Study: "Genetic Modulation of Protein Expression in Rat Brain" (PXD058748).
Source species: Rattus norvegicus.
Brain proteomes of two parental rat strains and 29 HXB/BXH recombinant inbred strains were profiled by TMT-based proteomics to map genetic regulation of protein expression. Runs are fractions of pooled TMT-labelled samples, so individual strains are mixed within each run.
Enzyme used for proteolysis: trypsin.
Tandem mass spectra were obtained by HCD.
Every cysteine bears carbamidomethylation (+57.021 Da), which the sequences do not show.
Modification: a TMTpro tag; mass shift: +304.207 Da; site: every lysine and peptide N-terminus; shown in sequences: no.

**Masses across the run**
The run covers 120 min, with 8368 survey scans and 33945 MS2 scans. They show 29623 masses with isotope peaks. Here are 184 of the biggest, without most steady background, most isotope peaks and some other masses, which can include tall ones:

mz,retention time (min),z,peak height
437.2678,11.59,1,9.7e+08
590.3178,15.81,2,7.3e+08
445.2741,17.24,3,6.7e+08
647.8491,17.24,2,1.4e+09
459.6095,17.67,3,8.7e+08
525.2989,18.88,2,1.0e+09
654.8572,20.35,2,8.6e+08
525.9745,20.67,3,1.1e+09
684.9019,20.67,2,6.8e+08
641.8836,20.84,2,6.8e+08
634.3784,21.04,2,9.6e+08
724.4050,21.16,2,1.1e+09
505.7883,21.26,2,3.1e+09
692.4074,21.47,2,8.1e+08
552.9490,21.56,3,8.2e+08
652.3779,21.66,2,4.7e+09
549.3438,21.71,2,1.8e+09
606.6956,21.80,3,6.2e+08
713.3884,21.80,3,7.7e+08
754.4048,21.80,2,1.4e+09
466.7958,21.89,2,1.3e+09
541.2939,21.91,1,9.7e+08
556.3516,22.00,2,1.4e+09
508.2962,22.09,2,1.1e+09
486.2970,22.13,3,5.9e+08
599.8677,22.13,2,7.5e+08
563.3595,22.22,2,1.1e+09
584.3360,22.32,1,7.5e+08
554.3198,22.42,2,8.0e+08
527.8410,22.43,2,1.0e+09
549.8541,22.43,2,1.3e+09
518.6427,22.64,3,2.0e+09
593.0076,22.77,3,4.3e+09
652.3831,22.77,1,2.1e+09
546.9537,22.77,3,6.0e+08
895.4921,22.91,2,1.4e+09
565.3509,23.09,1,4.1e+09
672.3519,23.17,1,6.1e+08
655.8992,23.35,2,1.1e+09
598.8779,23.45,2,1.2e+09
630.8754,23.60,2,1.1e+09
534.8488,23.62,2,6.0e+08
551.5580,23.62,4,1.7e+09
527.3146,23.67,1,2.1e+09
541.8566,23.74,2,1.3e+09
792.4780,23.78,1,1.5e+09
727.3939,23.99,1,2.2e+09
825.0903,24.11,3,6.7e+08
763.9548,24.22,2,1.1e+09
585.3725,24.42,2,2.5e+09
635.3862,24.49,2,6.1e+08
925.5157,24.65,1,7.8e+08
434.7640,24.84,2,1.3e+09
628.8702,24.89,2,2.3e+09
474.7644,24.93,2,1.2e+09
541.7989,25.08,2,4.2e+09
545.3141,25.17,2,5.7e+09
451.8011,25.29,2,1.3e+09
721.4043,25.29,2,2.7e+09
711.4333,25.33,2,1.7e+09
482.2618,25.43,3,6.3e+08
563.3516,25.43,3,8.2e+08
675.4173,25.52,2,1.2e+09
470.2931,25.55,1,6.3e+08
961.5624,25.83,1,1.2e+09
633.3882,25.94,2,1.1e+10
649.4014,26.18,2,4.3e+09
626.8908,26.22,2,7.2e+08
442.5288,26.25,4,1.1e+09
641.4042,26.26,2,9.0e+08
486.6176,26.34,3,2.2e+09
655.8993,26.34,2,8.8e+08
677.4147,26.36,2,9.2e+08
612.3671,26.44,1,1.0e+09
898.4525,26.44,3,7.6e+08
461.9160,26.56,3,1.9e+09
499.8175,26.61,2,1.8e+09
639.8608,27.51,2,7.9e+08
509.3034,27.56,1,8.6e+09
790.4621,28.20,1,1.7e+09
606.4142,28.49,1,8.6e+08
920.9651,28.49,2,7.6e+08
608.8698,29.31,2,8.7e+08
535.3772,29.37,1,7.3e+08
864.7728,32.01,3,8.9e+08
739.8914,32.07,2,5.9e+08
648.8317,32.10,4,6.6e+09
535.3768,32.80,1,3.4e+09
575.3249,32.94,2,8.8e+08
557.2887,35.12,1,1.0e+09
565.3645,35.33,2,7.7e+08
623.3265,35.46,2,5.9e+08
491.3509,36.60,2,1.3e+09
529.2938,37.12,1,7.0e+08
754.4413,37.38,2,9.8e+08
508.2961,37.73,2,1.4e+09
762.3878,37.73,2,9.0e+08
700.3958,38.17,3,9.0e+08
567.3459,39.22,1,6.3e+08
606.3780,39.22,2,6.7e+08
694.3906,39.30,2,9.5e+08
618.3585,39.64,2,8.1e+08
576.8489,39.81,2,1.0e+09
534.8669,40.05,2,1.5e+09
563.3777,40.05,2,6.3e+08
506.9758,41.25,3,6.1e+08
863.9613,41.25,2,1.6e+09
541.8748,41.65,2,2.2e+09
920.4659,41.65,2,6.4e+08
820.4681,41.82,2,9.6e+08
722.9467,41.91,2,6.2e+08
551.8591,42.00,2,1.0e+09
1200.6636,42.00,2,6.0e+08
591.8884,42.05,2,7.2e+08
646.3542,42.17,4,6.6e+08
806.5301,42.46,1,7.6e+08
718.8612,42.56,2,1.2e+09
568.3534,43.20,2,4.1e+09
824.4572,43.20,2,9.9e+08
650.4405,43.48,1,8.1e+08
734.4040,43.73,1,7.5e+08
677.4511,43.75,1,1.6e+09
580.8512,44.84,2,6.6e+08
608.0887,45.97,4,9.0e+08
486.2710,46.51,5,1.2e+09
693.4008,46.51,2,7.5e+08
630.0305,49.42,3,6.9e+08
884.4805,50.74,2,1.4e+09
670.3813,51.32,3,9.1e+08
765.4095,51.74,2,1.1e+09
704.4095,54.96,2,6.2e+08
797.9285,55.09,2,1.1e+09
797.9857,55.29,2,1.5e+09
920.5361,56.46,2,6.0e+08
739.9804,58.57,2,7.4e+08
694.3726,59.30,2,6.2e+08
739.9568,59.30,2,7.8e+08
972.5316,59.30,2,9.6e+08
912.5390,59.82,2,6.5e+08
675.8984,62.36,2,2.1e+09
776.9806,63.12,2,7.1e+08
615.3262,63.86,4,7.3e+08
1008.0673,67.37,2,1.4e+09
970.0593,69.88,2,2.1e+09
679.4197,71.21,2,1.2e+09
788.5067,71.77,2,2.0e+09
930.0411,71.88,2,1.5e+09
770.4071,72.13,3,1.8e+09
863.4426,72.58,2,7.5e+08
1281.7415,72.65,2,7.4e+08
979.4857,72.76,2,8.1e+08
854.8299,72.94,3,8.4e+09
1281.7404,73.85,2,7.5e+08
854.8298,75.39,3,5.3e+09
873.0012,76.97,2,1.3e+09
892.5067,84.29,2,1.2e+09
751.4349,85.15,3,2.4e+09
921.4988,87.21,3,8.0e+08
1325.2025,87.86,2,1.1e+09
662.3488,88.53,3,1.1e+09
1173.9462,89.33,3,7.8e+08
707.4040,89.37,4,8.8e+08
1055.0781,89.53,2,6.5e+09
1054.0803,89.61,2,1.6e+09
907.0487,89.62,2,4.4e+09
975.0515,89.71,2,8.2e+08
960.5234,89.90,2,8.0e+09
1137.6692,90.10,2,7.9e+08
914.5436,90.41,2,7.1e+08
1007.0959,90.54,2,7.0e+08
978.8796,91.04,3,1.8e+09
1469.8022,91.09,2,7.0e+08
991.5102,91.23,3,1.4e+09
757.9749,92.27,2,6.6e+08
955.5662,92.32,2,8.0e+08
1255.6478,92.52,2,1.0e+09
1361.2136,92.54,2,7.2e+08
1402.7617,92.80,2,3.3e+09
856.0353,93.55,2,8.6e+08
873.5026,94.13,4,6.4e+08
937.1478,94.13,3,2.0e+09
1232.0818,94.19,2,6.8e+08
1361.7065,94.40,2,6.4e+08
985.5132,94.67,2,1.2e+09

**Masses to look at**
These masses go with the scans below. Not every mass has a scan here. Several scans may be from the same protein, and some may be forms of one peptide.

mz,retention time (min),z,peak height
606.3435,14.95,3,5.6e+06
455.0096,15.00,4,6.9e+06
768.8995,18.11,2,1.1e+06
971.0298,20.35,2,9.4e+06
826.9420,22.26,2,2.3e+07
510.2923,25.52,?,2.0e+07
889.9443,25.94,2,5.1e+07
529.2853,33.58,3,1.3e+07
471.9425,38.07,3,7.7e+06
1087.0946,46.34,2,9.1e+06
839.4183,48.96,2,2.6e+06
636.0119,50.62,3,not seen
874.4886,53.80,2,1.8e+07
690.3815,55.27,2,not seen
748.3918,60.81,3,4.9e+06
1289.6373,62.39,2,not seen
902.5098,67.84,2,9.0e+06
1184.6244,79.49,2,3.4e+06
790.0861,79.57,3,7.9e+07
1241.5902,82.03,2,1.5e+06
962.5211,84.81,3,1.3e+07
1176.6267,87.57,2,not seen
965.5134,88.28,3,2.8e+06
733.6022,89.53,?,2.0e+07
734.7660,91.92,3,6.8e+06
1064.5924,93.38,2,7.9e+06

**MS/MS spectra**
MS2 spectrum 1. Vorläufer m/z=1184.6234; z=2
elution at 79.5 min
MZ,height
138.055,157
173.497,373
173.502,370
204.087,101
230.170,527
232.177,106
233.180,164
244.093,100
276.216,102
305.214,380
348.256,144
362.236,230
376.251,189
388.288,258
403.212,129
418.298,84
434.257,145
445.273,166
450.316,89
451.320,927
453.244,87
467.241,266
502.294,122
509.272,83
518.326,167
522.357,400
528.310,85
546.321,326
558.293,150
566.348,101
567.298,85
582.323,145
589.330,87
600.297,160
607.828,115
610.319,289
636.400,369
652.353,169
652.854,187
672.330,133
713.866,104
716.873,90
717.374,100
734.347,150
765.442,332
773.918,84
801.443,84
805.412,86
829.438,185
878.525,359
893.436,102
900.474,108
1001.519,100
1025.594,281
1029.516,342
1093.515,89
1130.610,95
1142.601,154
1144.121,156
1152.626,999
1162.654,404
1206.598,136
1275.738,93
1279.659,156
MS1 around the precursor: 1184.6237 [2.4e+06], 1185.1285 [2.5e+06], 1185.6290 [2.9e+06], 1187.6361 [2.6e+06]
ID: GM[+15.9949]TPGEAEIHFLENAK
Confidence: 0.99
Could also be: n/a
From: Isoform L of Band 4.1-like protein 1 (Epb41l1, Q9WTP0-2) (or a close relative)
Interpreted peaks:
mz,ion
451.320,y1
522.357,y2
636.400,y3
765.442,y4
878.525,y5
1025.594,y6
1162.654,y7
1275.738,y8
362.236,b1
509.272,b2
610.319,b3
893.436,b6
1093.515,b8
1206.598,b9
672.330,b10^2
445.273,b2-CH4SO
546.321,b3-CH4SO
829.438,b6-CH4SO
900.474,b7-CH4SO
1029.516,b8-CH4SO
1142.601,b9-CH4SO
1279.659,b10-CH4SO
582.323,a3
1152.626,precursor-CH4SO^2
305.214,cleaved tag

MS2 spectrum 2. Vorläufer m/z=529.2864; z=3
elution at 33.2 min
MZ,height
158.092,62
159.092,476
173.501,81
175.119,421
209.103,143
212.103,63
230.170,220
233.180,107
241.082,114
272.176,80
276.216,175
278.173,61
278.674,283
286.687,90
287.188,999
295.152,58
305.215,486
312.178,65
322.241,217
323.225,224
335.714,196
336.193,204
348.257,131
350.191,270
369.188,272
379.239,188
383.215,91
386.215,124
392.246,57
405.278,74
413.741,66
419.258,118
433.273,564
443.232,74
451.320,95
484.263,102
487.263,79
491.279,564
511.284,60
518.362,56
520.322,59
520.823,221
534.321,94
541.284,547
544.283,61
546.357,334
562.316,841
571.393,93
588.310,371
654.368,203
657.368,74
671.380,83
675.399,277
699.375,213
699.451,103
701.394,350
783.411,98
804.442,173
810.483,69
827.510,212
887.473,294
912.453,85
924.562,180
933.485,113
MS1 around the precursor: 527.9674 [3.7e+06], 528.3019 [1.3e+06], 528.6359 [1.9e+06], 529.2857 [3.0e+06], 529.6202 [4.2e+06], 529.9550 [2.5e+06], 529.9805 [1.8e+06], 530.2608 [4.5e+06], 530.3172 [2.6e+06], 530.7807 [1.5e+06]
ID: ADAHWITTPNR
Confidence: 0.99
Could also be: n/a
From: Gamma-aminobutyric acid receptor subunit gamma-2 (Gabrg2, P18508)
Interpreted peaks:
mz,ion
175.119,y1
386.215,y3
487.263,y4
588.310,y5
701.394,y6
887.473,y7
491.279,b2
562.316,b3
699.375,b4
350.191,b4^2
443.232,b5^2
158.092,y1-NH3
369.188,y3-NH3
348.257,a1
534.321,a3
671.380,a4
159.092,imm W
305.215,cleaved tag

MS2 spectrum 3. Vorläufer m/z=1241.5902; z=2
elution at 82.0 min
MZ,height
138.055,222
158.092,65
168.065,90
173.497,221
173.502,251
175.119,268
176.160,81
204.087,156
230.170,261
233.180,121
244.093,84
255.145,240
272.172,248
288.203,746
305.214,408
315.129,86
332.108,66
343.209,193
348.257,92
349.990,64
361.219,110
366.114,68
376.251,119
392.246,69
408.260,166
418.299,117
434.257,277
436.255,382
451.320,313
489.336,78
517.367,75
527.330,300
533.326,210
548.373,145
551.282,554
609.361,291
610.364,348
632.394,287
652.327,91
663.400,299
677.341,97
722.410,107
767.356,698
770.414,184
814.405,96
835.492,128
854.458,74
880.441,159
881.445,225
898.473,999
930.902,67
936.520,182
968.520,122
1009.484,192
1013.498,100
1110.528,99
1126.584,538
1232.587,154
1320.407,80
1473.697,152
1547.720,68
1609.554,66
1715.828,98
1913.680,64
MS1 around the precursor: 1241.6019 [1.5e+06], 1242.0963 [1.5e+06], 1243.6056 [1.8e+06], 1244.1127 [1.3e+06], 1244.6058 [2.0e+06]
ID: MDTDLETMDLDQGGEALAPR
Confidence: 0.99
Could also be: n/a
From: U5 small nuclear ribonucleoprotein 200 kDa helicase (Snrnp200, F1LNJ2)
Interpreted peaks:
mz,ion
175.119,y1
272.172,y2
343.209,y3
527.330,y5
770.414,y8
898.473,y9
1013.498,y10
1126.584,y11
1473.697,y14
1715.828,y16
436.255,b1
551.282,b2
652.327,b3
767.356,b4
880.441,b5
1009.484,b6
1110.528,b7
158.092,y1-NH3
255.145,y2-NH3
881.445,y9-NH3
408.260,a1
1232.587,precursor-H2O^2
244.093,internal DQ
315.129,internal GGEA
332.108,internal DTD
305.214,cleaved tag

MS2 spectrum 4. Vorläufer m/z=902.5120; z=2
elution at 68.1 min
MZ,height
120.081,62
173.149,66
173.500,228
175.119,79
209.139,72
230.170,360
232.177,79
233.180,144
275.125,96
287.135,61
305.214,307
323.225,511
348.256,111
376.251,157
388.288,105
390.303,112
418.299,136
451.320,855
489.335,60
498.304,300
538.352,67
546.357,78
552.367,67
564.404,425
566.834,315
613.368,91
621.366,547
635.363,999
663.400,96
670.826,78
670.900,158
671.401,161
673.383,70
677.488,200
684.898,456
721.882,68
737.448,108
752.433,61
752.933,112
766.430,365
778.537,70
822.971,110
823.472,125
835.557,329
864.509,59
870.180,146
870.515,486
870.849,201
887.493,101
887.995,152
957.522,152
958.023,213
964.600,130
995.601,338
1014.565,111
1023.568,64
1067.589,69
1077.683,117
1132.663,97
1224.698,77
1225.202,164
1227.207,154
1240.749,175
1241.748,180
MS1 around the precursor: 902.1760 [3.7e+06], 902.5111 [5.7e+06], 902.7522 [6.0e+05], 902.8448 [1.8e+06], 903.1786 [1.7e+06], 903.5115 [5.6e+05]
ID: LQTCFINATK
Confidence: 0.90
Could also be: n/a
From: IQ calmodulin-binding motif-containing protein 1 (Iqcb1, A0A8I5ZLP5)
Interpreted peaks:
mz,ion
451.320,y1
552.367,y2
737.448,y4
418.299,b1
546.357,b2
1067.589,b6
390.303,a1
120.081,imm F
305.214,cleaved tag

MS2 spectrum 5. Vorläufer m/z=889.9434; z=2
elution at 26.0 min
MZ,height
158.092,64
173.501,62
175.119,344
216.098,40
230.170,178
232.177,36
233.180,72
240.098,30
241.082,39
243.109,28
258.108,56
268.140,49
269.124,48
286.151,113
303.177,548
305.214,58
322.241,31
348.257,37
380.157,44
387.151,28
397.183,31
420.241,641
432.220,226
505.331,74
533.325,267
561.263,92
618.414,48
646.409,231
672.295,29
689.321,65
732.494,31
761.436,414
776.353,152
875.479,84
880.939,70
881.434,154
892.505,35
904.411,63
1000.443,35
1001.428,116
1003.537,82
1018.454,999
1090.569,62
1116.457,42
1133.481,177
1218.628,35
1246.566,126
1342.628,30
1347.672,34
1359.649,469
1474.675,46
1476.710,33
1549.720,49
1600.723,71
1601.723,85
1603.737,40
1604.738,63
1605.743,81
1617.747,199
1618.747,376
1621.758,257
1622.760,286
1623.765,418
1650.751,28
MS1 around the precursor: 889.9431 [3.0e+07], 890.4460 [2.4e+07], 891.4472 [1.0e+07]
ID: DLLDNQSQEEQR
Confidence: 0.99
Could also be: n/a
From: Eukaryotic translation initiation factor 4 gamma, 3 (Eif4g3, A0A8I6A378)
Interpreted peaks:
mz,ion
175.119,y1
303.177,y2
432.220,y3
561.263,y4
689.321,y5
776.353,y6
904.411,y7
1018.454,y8
1133.481,y9
1246.566,y10
1359.649,y11
420.241,b1
533.325,b2
646.409,b3
761.436,b4
875.479,b5
1003.537,b6
1090.569,b7
1218.628,b8
1347.672,b9
1476.710,b10
158.092,y1-NH3
286.151,y2-NH3
672.295,y5-NH3
1000.443,y8-H2O
1001.428,y8-NH3
1116.457,y9-NH3
1342.628,y11-NH3
505.331,a2
618.414,a3
880.939,precursor-H2O^2
881.434,precursor-NH3^2
216.098,internal QS
240.098,internal QE-H2O
243.109,internal NQ
258.108,internal QE
387.151,internal QEE
305.214,cleaved tag

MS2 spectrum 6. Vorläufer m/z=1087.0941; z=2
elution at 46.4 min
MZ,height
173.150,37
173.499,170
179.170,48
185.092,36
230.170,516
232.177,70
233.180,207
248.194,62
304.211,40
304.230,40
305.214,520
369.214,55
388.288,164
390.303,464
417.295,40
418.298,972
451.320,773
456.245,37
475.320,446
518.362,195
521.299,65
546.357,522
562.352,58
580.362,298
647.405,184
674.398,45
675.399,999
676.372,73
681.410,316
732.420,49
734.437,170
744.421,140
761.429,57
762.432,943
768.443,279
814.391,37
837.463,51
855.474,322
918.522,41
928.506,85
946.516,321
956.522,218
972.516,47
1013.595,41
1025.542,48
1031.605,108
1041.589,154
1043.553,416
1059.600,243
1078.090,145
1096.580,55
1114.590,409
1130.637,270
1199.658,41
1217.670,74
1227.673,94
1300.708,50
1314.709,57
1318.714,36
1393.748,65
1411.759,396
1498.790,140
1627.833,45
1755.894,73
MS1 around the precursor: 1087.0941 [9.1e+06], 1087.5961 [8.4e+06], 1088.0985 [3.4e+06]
ID: LGAESPSIASTSSTEK
Confidence: 0.99
Could also be: n/a
From: Plakophilin 4 (Pkp4, F1M2K6)
Interpreted peaks:
mz,ion
451.320,y1
580.362,y2
681.410,y3
768.443,y4
855.474,y5
956.522,y6
1043.553,y7
1114.590,y8
1227.673,y9
1314.709,y10
1411.759,y11
1498.790,y12
1627.833,y13
1755.894,y15
418.298,b1
475.320,b2
546.357,b3
675.399,b4
762.432,b5
946.516,b7
1059.600,b8
1130.637,b9
1217.670,b10
1318.714,b11
562.352,y2-H2O
837.463,y5-H2O
1025.542,y7-H2O
1096.580,y8-H2O
1393.748,y11-H2O
744.421,b5-H2O
928.506,b7-H2O
1041.589,b8-H2O
1199.658,b10-H2O
1300.708,b11-H2O
390.303,a1
518.362,a3
647.405,a4
734.437,a5
918.522,a7
1031.605,a8
1078.090,precursor-H2O^2
185.092,internal SP
369.214,internal PSIA
456.245,internal PSIAS
305.214,cleaved tag

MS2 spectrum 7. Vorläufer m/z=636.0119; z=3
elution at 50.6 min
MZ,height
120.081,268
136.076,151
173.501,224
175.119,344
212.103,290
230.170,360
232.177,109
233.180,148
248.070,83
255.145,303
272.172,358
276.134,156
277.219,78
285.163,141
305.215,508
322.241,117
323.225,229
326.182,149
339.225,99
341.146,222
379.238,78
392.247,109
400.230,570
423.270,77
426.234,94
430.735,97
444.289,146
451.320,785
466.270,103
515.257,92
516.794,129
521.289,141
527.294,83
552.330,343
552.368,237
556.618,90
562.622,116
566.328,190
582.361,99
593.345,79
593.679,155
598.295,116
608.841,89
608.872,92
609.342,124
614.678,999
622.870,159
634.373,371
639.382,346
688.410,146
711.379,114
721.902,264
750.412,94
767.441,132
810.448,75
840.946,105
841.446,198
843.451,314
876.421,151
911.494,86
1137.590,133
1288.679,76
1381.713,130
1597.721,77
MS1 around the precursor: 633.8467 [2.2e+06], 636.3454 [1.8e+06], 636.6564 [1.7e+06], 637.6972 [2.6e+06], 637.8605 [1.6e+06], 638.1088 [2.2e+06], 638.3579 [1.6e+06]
ID: RPFPETVLM[+15.9949]DQPR
Confidence: 0.99
Could also be: n/a
From: T-complex 11 like 1 (Tcp11l1, A0A8I5ZPS2)
Interpreted peaks:
mz,ion
175.119,y1
272.172,y2
400.230,y3
515.257,y4
466.270,b5^2
516.794,b6^2
566.328,b7^2
622.870,b8^2
255.145,y2-NH3
598.295,y5-CH4SO
711.379,y6-CH4SO
810.448,y7-CH4SO
911.494,y8-CH4SO
1137.590,y10-CH4SO
1381.713,y12-CH4SO
688.410,b3-NH3
614.678,precursor-CH4SO^3
341.146,internal DQP
120.081,imm F
305.215,cleaved tag

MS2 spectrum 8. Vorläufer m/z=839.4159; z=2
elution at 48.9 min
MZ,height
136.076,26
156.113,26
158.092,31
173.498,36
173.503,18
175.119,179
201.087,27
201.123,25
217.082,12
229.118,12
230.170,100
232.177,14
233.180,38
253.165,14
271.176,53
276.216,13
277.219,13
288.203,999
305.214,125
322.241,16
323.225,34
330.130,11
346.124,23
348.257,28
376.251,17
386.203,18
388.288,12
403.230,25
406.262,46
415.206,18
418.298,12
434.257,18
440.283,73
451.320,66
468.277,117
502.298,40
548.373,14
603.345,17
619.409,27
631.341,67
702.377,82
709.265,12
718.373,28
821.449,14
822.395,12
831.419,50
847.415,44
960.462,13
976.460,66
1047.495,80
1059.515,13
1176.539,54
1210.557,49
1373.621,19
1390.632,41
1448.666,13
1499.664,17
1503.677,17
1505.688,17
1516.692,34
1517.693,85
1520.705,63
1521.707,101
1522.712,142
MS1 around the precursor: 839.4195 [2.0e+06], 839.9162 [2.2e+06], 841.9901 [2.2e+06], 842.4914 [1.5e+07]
ID: YYSEEAEVDLR
Confidence: 0.99
Could also be: n/a
From: THO complex subunit 5 homolog (Thoc5, Q68FX7)
Interpreted peaks:
mz,ion
175.119,y1
288.203,y2
403.230,y3
502.298,y4
702.377,y6
831.419,y7
960.462,y8
1210.557,y10
468.277,b1
631.341,b2
718.373,b3
847.415,b4
976.460,b5
1047.495,b6
1176.539,b7
1390.632,b9
158.092,y1-NH3
271.176,y2-NH3
386.203,y3-NH3
440.283,a1
603.345,a2
201.087,internal EA
201.123,internal EV-CO
217.082,internal SE
229.118,internal EV
330.130,internal EEA
346.124,internal SEE
136.076,imm Y
305.214,cleaved tag

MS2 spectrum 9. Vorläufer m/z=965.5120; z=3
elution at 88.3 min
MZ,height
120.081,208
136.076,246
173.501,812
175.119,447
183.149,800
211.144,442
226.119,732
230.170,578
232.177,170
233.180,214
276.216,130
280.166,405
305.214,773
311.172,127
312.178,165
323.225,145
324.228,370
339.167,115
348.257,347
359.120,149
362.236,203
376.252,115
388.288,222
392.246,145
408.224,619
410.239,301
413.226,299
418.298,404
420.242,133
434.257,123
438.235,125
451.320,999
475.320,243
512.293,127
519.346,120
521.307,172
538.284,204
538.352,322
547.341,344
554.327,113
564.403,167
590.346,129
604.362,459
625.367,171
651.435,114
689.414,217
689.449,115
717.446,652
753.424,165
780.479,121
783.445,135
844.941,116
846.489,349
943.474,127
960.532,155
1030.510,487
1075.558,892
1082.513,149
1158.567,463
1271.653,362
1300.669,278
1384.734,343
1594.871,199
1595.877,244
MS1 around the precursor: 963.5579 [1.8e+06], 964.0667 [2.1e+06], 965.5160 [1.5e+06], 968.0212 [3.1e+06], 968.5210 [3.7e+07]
ID: LEGIENDPQPILLQSCTGLVTHR
Confidence: 0.99
Could also be: n/a
From: Supervillin (Svil, A0A8I6GFU3)
Interpreted peaks:
mz,ion
175.119,y1
312.178,y2
413.226,y3
512.293,y4
783.445,y7
943.474,y8
1030.510,y9
1158.567,y10
1271.653,y11
1384.734,y12
1594.871,y14
418.298,b1
547.341,b2
604.362,b3
717.446,b4
846.489,b5
960.532,b6
1075.558,b7
1300.669,b9
519.346,a2
689.449,a4
324.228,internal PIL
359.120,internal END
305.214,cleaved tag
1595.877,y14+i

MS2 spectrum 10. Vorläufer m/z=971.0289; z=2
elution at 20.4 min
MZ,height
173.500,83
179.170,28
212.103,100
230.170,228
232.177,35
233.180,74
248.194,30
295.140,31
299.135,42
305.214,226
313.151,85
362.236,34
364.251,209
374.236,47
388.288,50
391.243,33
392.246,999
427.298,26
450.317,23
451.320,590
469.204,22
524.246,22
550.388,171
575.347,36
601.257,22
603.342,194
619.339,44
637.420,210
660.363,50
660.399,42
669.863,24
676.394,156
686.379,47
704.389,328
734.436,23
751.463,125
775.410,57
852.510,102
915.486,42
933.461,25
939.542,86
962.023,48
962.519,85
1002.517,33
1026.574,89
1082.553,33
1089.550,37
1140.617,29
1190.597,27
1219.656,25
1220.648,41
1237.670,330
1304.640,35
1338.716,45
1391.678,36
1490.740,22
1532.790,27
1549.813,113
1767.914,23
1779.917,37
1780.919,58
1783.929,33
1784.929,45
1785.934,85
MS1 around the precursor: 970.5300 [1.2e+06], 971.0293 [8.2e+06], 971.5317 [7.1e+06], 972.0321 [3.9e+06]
ID: SPNTPNSSTNSVK
Confidence: 0.99
Could also be: n/a
From: OXA1L, mitochondrial inner membrane protein (Oxa1l, D3ZRH1)
Interpreted peaks:
mz,ion
451.320,y1
550.388,y2
637.420,y3
751.463,y4
852.510,y5
939.542,y6
1026.574,y7
1140.617,y8
1237.670,y9
619.339,y9^2
1338.716,y10
669.863,y10^2
1549.813,y12
775.410,y12^2
392.246,b1
603.342,b3
704.389,b4
915.486,b6
1002.517,b7
1089.550,b8
1190.597,b9
1304.640,b10
1391.678,b11
1490.740,b12
734.436,y4-NH3
1219.656,y9-H2O
1220.648,y9-NH3
1532.790,y12-NH3
686.379,b4-H2O
364.251,a1
575.347,a3
676.394,a4
962.023,precursor-H2O^2
962.519,precursor-NH3^2
212.103,internal PN
295.140,internal PNT-H2O
299.135,internal PNS
313.151,internal PNT
524.246,internal PNTPN
601.257,internal PNSSTN
305.214,cleaved tag

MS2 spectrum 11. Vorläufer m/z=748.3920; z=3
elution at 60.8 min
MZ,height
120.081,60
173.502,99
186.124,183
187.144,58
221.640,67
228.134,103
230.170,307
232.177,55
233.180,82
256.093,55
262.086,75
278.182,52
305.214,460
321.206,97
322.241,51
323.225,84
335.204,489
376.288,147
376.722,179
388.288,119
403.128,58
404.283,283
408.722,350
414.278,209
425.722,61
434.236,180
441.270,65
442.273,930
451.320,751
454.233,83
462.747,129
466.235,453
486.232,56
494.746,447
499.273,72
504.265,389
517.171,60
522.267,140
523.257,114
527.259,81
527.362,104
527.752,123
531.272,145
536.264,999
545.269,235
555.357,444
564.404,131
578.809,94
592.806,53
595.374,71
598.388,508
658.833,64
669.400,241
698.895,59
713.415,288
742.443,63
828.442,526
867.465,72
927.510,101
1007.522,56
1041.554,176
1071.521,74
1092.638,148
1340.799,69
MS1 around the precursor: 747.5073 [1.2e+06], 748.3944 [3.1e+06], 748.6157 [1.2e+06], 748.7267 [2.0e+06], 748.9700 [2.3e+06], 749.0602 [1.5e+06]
ID: HINM[+15.9949]DGTINVDDFK
Confidence: 0.99
Could also be: n/a
From: U5 small nuclear ribonucleoprotein 200 kDa helicase (Snrnp200, F1LNJ2)
Interpreted peaks:
mz,ion
451.320,y1
598.388,y2
713.415,y3
828.442,y4
927.510,y5
1041.554,y6
442.273,b1
221.640,b1^2
555.357,b2
278.182,b2^2
669.400,b3
335.204,b3^2
408.722,b4^2
466.235,b5^2
494.746,b6^2
545.269,b7^2
658.833,b9^2
867.465,b5-CH4SO
486.232,b6-NH3^2
1071.521,b7-H2O
536.264,b7-H2O^2
592.806,b8-H2O^2
414.278,a1
527.362,a2
228.134,internal IN
262.086,internal NM[+15.9949]
120.081,imm F
305.214,cleaved tag

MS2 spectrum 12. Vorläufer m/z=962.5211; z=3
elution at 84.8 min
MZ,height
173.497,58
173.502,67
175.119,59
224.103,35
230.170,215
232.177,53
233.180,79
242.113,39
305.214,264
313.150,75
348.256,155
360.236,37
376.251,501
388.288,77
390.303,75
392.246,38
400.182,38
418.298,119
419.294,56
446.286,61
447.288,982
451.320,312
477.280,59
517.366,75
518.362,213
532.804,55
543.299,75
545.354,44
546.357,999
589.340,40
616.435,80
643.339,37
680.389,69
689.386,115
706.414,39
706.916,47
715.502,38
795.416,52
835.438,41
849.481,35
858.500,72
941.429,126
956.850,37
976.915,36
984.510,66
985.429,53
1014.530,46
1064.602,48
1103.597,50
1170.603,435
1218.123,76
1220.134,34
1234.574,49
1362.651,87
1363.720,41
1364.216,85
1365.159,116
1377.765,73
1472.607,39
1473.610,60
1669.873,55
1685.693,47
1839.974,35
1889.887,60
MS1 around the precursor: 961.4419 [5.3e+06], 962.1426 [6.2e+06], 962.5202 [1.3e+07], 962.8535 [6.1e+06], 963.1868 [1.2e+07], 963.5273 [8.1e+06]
ID: AAVPSGASTGIYEALELRDNDK
Confidence: 0.99
Could also be: n/a
From: Alpha-enolase (Eno1, P04764)
Interpreted peaks:
mz,ion
451.320,y1
680.389,y3
795.416,y4
1064.602,y6
532.804,y6^2
1377.765,y9
689.386,y9^2
1669.873,y11
835.438,y11^2
1839.974,y13
1014.530,y15^2
1170.603,y19^2
1220.134,y20^2
376.251,b1
447.288,b2
546.357,b3
858.500,b7
1103.597,b10
1218.123,b21^2
348.256,a1
419.294,a2
518.362,a3
956.850,precursor-NH3^3
224.103,internal PSG-H2O
242.113,internal PSG
313.150,internal PSGA
400.182,internal PSGAS
305.214,cleaved tag

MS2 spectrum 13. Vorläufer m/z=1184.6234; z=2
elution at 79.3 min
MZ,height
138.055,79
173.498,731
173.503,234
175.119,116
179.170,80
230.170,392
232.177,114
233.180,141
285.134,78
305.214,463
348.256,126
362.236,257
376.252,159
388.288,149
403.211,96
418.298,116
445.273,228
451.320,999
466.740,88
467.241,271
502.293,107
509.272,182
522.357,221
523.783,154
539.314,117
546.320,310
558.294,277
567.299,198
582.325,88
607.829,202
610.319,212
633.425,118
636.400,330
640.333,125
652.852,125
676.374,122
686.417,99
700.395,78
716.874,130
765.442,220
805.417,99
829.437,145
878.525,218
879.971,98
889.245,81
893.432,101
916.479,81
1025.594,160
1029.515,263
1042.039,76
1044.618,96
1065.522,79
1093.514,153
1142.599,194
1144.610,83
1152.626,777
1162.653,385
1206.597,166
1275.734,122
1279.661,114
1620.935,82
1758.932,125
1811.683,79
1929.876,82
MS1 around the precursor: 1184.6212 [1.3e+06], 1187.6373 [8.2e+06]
Same precursor as scan 1 and at about the same time. Recurring here: that scan's y1, y2, y3, y4, y5, y6, y7 and y8.
ID: GM[+15.9949]TPGEAEIHFLENAK
Confidence: 0.99
Could also be: n/a
From: Isoform L of Band 4.1-like protein 1 (Epb41l1, Q9WTP0-2) (or a close relative)
Interpreted peaks:
mz,ion
451.320,y1
522.357,y2
636.400,y3
765.442,y4
878.525,y5
1025.594,y6
1162.653,y7
1275.734,y8
1758.932,y13
879.971,y13^2
362.236,b1
509.272,b2
610.319,b3
893.432,b6
1093.514,b8
1206.597,b9
445.273,b2-CH4SO
546.320,b3-CH4SO
700.395,b5-CH4SO
829.437,b6-CH4SO
1029.515,b8-CH4SO
1142.599,b9-CH4SO
1279.661,b10-CH4SO
582.325,a3
1065.522,a8
1152.626,precursor-CH4SO^2
305.214,cleaved tag

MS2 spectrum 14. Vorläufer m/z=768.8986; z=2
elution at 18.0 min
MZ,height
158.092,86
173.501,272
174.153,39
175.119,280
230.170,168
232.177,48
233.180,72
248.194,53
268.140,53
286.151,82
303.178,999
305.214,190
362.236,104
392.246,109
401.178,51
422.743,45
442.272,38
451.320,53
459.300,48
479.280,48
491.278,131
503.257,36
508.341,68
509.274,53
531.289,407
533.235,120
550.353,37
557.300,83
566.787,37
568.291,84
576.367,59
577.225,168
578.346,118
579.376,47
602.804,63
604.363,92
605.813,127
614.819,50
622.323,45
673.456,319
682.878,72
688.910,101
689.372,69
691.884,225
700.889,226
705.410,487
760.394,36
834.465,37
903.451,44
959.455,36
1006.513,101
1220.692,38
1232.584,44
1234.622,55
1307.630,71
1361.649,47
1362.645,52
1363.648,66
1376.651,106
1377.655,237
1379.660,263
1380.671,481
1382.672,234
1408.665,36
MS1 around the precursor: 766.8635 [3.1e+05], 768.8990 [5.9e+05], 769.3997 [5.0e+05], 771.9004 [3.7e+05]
ID: SSVQQGDLDGAR
Confidence: 0.99
Could also be: n/a
From: Trafficking regulator of GLUT4 1 (Trarg1, Q2MHH0)
Interpreted peaks:
mz,ion
175.119,y1
303.178,y3
531.289,y5
959.455,y9
392.246,b1
479.280,b2
578.346,b3
834.465,b5
1006.513,b7
1234.622,b9
158.092,y1-NH3
286.151,y3-NH3
401.178,y4-NH3
550.353,a3
760.394,precursor-NH3^2
305.214,cleaved tag

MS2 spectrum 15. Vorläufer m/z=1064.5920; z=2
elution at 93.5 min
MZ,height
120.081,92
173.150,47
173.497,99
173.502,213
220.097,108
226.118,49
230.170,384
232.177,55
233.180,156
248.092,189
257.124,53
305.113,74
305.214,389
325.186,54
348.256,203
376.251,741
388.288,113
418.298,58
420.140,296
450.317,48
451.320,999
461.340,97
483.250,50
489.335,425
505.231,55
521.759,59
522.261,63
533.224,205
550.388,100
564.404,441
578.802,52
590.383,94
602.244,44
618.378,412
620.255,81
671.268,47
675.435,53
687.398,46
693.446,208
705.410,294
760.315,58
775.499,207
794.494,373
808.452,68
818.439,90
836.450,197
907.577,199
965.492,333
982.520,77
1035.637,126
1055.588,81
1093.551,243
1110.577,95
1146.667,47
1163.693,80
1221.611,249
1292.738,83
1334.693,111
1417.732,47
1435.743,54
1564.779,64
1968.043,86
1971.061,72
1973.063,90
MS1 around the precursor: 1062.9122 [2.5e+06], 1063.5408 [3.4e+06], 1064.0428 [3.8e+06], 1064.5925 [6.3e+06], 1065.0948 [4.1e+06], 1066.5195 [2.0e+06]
ID: AIESMEQQLTELK
Confidence: 0.99
Could also be: n/a
From: Nucleoprotein TPR (Tpr, F1MA98)
Interpreted peaks:
mz,ion
451.320,y1
564.404,y2
693.446,y3
794.494,y4
907.577,y5
1035.637,y6
1163.693,y7
1292.738,y8
376.251,b1
489.335,b2
618.378,b3
705.410,b4
836.450,b5
965.492,b6
1093.551,b7
1221.611,b8
1334.693,b9
1435.743,b10
1564.779,b11
675.435,y3-H2O
1146.667,y7-NH3
687.398,b4-H2O
818.439,b5-H2O
1417.732,b10-H2O
348.256,a1
461.340,a2
590.383,a3
808.452,a5
1055.588,precursor-H2O^2
257.124,internal QQ
305.214,cleaved tag

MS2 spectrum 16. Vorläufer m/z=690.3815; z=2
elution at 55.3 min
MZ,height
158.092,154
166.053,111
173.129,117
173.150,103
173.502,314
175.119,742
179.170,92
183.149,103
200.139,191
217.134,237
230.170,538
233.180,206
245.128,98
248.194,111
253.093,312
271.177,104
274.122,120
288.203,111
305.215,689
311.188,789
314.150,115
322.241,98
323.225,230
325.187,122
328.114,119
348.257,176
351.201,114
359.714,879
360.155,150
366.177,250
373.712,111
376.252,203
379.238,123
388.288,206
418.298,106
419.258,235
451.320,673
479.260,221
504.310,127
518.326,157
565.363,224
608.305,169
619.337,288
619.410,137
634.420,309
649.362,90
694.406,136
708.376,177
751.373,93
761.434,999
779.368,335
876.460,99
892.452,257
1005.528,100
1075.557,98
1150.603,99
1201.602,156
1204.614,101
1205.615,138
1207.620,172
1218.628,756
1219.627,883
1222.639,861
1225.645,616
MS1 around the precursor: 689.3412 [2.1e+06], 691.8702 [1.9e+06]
ID: AQDCILSLR
Confidence: 0.99
Could also be: n/a
From: SH2 domain-containing adapter protein D (Shd, A0A8I6ACG0)
Interpreted peaks:
mz,ion
175.119,y1
288.203,y2
761.434,y6
876.460,y7
376.252,b1
504.310,b2
619.337,b3
779.368,b4
892.452,b5
1005.528,b6
158.092,y1-NH3
271.177,y2-NH3
348.257,a1
751.373,a4
305.215,cleaved tag

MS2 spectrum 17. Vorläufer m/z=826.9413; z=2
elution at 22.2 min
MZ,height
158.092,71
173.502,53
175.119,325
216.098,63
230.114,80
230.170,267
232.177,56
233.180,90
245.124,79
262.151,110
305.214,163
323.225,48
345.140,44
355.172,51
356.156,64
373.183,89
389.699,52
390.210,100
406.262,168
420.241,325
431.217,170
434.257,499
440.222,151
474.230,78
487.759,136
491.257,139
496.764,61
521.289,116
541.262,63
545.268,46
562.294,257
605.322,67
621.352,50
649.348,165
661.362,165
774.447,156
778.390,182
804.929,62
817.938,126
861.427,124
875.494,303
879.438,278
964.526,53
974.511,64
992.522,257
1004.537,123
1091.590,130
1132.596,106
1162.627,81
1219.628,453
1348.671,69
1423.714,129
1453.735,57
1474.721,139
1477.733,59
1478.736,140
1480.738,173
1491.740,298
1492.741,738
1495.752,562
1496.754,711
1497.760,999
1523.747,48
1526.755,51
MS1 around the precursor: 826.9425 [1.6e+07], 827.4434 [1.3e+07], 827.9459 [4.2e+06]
ID: ESQETLVATQSR
Confidence: 0.99
Could also be: n/a
From: PTPRF interacting protein alpha 4 (Ppfia4, A0A8I5ZQL8)
Interpreted peaks:
mz,ion
175.119,y1
262.151,y2
390.210,y3
491.257,y4
562.294,y5
661.362,y6
774.447,y7
875.494,y8
1004.537,y9
1132.596,y10
1219.628,y11
434.257,b1
521.289,b2
649.348,b3
778.390,b4
879.438,b5
992.522,b6
1091.590,b7
1162.627,b8
158.092,y1-NH3
245.124,y2-NH3
373.183,y3-NH3
474.230,y4-NH3
545.268,y5-NH3
861.427,b5-H2O
974.511,b6-H2O
406.262,a1
621.352,a3
964.526,a6
817.938,precursor-H2O^2
216.098,internal SQ
230.114,internal TQ
345.140,internal SQE
305.214,cleaved tag

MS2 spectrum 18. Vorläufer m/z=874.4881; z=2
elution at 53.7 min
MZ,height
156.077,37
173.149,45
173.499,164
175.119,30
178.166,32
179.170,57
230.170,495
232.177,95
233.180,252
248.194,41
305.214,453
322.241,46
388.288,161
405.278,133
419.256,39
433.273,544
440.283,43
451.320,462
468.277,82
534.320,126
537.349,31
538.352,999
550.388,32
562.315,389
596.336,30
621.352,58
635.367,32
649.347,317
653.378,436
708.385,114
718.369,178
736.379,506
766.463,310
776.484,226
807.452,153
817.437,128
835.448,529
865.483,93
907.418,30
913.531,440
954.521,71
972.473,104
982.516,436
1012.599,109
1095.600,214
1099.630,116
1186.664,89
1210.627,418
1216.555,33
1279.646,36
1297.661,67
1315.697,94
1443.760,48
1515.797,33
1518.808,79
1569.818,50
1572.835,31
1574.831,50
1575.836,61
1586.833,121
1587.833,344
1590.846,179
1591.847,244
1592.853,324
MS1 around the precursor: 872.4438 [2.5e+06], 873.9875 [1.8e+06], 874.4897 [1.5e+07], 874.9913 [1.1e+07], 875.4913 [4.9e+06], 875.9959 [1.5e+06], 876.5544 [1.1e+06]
ID: QESSVFLDSK
Confidence: 0.99
Could also be: n/a
From: Arf-GAP with coiled-coil, ANK repeat and PH domain-containing protein 2 (Acap2, Q5FVC7)
Interpreted peaks:
mz,ion
451.320,y1
538.352,y2
653.378,y3
766.463,y4
913.531,y5
1012.599,y6
1099.630,y7
1186.664,y8
1315.697,y9
433.273,b1
562.315,b2
649.347,b3
736.379,b4
835.448,b5
982.516,b6
1095.600,b7
1210.627,b8
1297.661,b9
635.367,y3-H2O
718.369,b4-H2O
817.437,b5-H2O
1279.646,b9-H2O
405.278,a1
534.320,a2
621.352,a3
708.385,a4
807.452,a5
954.521,a6
865.483,precursor-H2O^2
305.214,cleaved tag

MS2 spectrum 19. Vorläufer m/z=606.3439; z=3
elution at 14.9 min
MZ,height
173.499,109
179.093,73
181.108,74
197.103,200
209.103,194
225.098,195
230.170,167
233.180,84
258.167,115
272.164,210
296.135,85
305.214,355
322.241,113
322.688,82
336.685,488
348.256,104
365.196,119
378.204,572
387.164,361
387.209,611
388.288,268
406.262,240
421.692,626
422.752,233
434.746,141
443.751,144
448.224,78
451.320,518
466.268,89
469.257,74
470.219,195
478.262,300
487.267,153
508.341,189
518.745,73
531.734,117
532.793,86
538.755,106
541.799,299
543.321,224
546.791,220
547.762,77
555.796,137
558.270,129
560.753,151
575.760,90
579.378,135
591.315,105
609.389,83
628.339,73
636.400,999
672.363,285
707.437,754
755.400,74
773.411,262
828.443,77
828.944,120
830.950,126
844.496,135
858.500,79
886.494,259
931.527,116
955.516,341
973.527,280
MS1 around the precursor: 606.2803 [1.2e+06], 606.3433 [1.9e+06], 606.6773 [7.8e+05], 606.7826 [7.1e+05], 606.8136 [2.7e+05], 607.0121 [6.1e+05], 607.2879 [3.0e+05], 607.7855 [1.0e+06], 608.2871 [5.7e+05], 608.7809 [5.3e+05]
ID: THETLSHAGQK
Confidence: 0.99
Could also be: n/a
From: TPD52 like 1 (Tpd52l1, A0A8I6G8U7)
Interpreted peaks:
mz,ion
451.320,y1
579.378,y2
636.400,y3
707.437,y4
844.496,y5
422.752,y5^2
931.527,y6
466.268,y6^2
406.262,b1
543.321,b2
272.164,b2^2
672.363,b3
336.685,b3^2
773.411,b4
387.209,b4^2
886.494,b5
443.751,b5^2
973.527,b6
487.267,b6^2
555.796,b7^2
591.315,b8^2
755.400,b4-H2O
378.204,b4-H2O^2
434.746,b5-H2O^2
955.516,b6-H2O
478.262,b6-H2O^2
546.791,b7-H2O^2
858.500,a5
181.108,internal HA-CO
197.103,internal SH-CO
209.103,internal HA
225.098,internal SH
296.135,internal SHA
305.214,cleaved tag

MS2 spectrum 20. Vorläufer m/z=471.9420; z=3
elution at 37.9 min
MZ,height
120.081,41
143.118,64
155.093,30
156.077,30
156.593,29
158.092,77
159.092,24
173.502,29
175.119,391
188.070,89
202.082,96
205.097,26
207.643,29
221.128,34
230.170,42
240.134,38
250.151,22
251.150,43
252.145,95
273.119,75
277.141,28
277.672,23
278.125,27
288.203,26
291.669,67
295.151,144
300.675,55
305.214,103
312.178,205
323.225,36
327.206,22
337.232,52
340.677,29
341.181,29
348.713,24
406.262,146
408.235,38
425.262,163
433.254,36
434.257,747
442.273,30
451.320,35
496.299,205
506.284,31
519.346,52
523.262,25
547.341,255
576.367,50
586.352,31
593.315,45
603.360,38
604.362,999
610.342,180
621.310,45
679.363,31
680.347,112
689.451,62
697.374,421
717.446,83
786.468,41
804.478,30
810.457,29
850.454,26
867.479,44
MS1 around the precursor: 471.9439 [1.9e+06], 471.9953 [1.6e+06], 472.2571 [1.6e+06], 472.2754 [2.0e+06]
ID: EIGISNALHR
Confidence: 0.99
Could also be: n/a
From: PTPRF interacting protein alpha 4 (Ppfia4, A0A8I5ZQL8)
Interpreted peaks:
mz,ion
175.119,y1
312.178,y2
156.593,y2^2
425.262,y3
496.299,y4
610.342,y5
697.374,y6
810.457,y7
867.479,y8
434.257,b1
547.341,b2
604.362,b3
717.446,b4
804.478,b5
158.092,y1-NH3
295.151,y2-NH3
408.235,y3-NH3
593.315,y5-NH3
679.363,y6-H2O
680.347,y6-NH3
340.677,y6-NH3^2
850.454,y8-NH3
586.352,b3-H2O
786.468,b5-H2O
406.262,a1
519.346,a2
576.367,a3
689.451,a4
202.082,internal SN
251.150,internal LH
273.119,internal SNA
305.214,cleaved tag

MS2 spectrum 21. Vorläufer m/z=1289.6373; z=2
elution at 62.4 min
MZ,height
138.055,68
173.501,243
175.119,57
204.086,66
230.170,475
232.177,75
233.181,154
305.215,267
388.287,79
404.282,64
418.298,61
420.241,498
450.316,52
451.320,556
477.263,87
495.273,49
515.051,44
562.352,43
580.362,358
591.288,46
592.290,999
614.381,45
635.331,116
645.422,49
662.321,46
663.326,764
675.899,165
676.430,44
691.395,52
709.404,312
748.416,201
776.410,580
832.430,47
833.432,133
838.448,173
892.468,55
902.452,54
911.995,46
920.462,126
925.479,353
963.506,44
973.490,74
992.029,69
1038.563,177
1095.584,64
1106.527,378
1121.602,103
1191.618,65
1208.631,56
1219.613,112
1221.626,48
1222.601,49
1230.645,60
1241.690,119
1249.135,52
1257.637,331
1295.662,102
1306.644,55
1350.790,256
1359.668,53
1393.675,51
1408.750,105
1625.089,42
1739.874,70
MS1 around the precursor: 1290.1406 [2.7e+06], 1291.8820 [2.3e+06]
ID: DGDAIGSADLSSM[+15.9949]LSEEEK
Confidence: 0.99
Could also be: n/a
From: TPD52 like 1 (Tpd52l1, A0A8I6G8U7)
Interpreted peaks:
mz,ion
451.320,y1
580.362,y2
709.404,y3
838.448,y4
925.479,y5
1038.563,y6
1359.668,y9
420.241,b1
477.263,b2
592.290,b3
663.326,b4
776.410,b5
833.432,b6
920.462,b7
1106.527,b9
1219.613,b10
1306.644,b11
1393.675,b12
562.352,y2-H2O
691.395,y3-H2O
1121.602,y7-CH4SO
1208.631,y8-CH4SO
1295.662,y9-CH4SO
1408.750,y10-CH4SO
902.452,b7-H2O
973.490,b8-H2O
635.331,a4
748.416,a5
892.468,a7
1191.618,a10
1257.637,precursor-CH4SO^2
305.215,cleaved tag

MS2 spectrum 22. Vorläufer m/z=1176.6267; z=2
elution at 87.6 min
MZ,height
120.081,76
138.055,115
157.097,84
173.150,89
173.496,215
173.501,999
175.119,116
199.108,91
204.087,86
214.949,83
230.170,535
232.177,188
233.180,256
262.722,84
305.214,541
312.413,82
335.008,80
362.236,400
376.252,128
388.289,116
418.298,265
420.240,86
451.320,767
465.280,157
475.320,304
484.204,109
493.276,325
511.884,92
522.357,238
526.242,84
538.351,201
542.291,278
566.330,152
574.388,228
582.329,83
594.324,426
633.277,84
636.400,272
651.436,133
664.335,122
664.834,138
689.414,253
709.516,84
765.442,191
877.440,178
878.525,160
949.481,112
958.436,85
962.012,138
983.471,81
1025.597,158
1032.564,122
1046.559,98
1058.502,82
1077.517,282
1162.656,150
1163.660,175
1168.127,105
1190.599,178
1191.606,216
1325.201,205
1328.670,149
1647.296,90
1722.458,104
Against scan 1, this peptide measures about 15.99 Da lighter. Shared peaks include scan 1's b1, y1, y2, y3, y4, y5, y6 and y7. Moved by the same mass: scan 1's b2 to 493.276, b3 to 594.324, b6 to 877.440, b8 to 1077.517, b9 to 1190.599.
ID: GMTPGEAEIHFLENAK
Confidence: 0.99
Could also be: n/a
From: Isoform L of Band 4.1-like protein 1 (Epb41l1, Q9WTP0-2) (or a close relative)
Interpreted peaks:
mz,ion
451.320,y1
522.357,y2
636.400,y3
765.442,y4
878.525,y5
1025.597,y6
1162.656,y7
362.236,b1
493.276,b2
594.324,b3
877.440,b6
1077.517,b8
1190.599,b9
664.335,b10^2
465.280,a2
566.330,a3
1168.127,precursor-NH3^2
484.204,internal PGEAE
120.081,imm F
305.214,cleaved tag
664.834,b10^2+i
1163.660,y7+i
1191.606,b9+i

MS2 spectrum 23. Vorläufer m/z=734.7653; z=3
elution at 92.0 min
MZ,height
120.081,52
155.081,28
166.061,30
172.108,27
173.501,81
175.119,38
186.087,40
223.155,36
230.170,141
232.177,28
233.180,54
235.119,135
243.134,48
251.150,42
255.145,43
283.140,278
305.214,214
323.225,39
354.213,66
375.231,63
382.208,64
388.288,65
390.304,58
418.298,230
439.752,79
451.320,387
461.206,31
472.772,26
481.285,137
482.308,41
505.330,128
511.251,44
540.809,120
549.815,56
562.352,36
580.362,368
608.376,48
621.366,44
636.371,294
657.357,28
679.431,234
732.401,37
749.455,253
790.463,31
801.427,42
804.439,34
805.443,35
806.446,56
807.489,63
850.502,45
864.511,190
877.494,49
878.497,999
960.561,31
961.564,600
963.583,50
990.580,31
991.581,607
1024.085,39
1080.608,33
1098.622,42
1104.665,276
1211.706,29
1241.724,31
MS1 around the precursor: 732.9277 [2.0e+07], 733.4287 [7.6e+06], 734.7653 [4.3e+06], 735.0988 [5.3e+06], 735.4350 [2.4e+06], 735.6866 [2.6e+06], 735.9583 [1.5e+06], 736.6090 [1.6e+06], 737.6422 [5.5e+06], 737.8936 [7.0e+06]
ID: LSMLEIIHPGQVEK
Confidence: 0.99
Could also be: n/a
From: IQ calmodulin-binding motif-containing protein 1 (Iqcb1, A0A8I5ZLP5)
Interpreted peaks:
mz,ion
451.320,y1
580.362,y2
679.431,y3
807.489,y4
864.511,y5
961.564,y6
481.285,y6^2
1098.622,y7
549.815,y7^2
1211.706,y8
418.298,b1
505.330,b2
636.371,b3
749.455,b4
878.497,b5
991.581,b6
1104.665,b7
1241.724,b8
621.366,b8^2
562.352,y2-H2O
790.463,y4-NH3
472.772,y6-NH3^2
1080.608,y7-H2O
540.809,y7-H2O^2
390.304,a1
608.376,a3
850.502,a5
963.583,a6
155.081,internal PG
186.087,internal GQ
223.155,internal IH-CO
235.119,internal HP
243.134,internal LE
251.150,internal IH
283.140,internal PGQ
382.208,internal PGQV
461.206,internal SMLE
511.251,internal PGQVE
305.214,cleaved tag

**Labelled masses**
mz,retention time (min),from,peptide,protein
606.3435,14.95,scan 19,THETLSHAGQK,Tpd52l1
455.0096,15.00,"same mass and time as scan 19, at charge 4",THETLSHAGQK,Tpd52l1
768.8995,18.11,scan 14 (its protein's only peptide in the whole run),SSVQQGDLDGAR,Trarg1 (rests on one peptide)
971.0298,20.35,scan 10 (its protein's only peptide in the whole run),SPNTPNSSTNSVK,Oxa1l (rests on one peptide)
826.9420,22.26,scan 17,ESQETLVATQSR,Ppfia4
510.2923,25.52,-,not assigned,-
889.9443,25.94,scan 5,DLLDNQSQEEQR,Eif4g3
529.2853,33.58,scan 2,ADAHWITTPNR,Gabrg2
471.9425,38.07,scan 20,EIGISNALHR,Ppfia4
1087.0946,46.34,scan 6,LGAESPSIASTSSTEK,Pkp4
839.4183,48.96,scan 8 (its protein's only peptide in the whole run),YYSEEAEVDLR,Thoc5 (rests on one peptide)
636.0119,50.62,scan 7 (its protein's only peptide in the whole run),RPFPETVLM[+15.9949]DQPR,Tcp11l1 (rests on one peptide)
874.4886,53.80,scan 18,QESSVFLDSK,Acap2
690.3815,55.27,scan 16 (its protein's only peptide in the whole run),AQDCILSLR,Shd (rests on one peptide)
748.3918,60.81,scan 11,HINM[+15.9949]DGTINVDDFK,Snrnp200
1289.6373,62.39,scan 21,DGDAIGSADLSSM[+15.9949]LSEEEK,Tpd52l1
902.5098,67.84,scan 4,LQTCFINATK,Iqcb1
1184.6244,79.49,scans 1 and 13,GM[+15.9949]TPGEAEIHFLENAK,Epb41l1 (or a close relative)
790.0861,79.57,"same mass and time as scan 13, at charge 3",GM[+15.9949]TPGEAEIHFLENAK,Epb41l1 (or a close relative)
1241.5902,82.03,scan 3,MDTDLETMDLDQGGEALAPR,Snrnp200
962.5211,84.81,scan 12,AAVPSGASTGIYEALELRDNDK,Eno1
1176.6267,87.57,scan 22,GMTPGEAEIHFLENAK,Epb41l1 (or a close relative)
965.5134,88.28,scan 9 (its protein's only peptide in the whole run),LEGIENDPQPILLQSCTGLVTHR,Svil (rests on one peptide)
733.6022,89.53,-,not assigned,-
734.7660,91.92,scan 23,LSMLEIIHPGQVEK,Iqcb1
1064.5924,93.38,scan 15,AIESMEQQLTELK,Tpr

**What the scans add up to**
- Scans 3 and 11: 2 peptides of U5 small nuclear ribonucleoprotein 200 kDa helicase (Snrnp200, F1LNJ2). These scans cover residues 387-406 and 524-537 of its 2139 residues.
- Scans 4 and 23: 2 peptides of IQ calmodulin-binding motif-containing protein 1 (Iqcb1, A0A8I5ZLP5). These scans cover residues 122-131 and 368-381 of its 598 residues.
- Scans 17 and 20: 2 peptides of PTPRF interacting protein alpha 4 (Ppfia4, A0A8I5ZQL8). These scans cover residues 46-57 and 874-883 of its 1188 residues.
- Scans 19 and 21: 2 peptides of TPD52 like 1 (Tpd52l1, A0A8I6G8U7). These scans cover residues 18-36 and 99-109 of its 209 residues.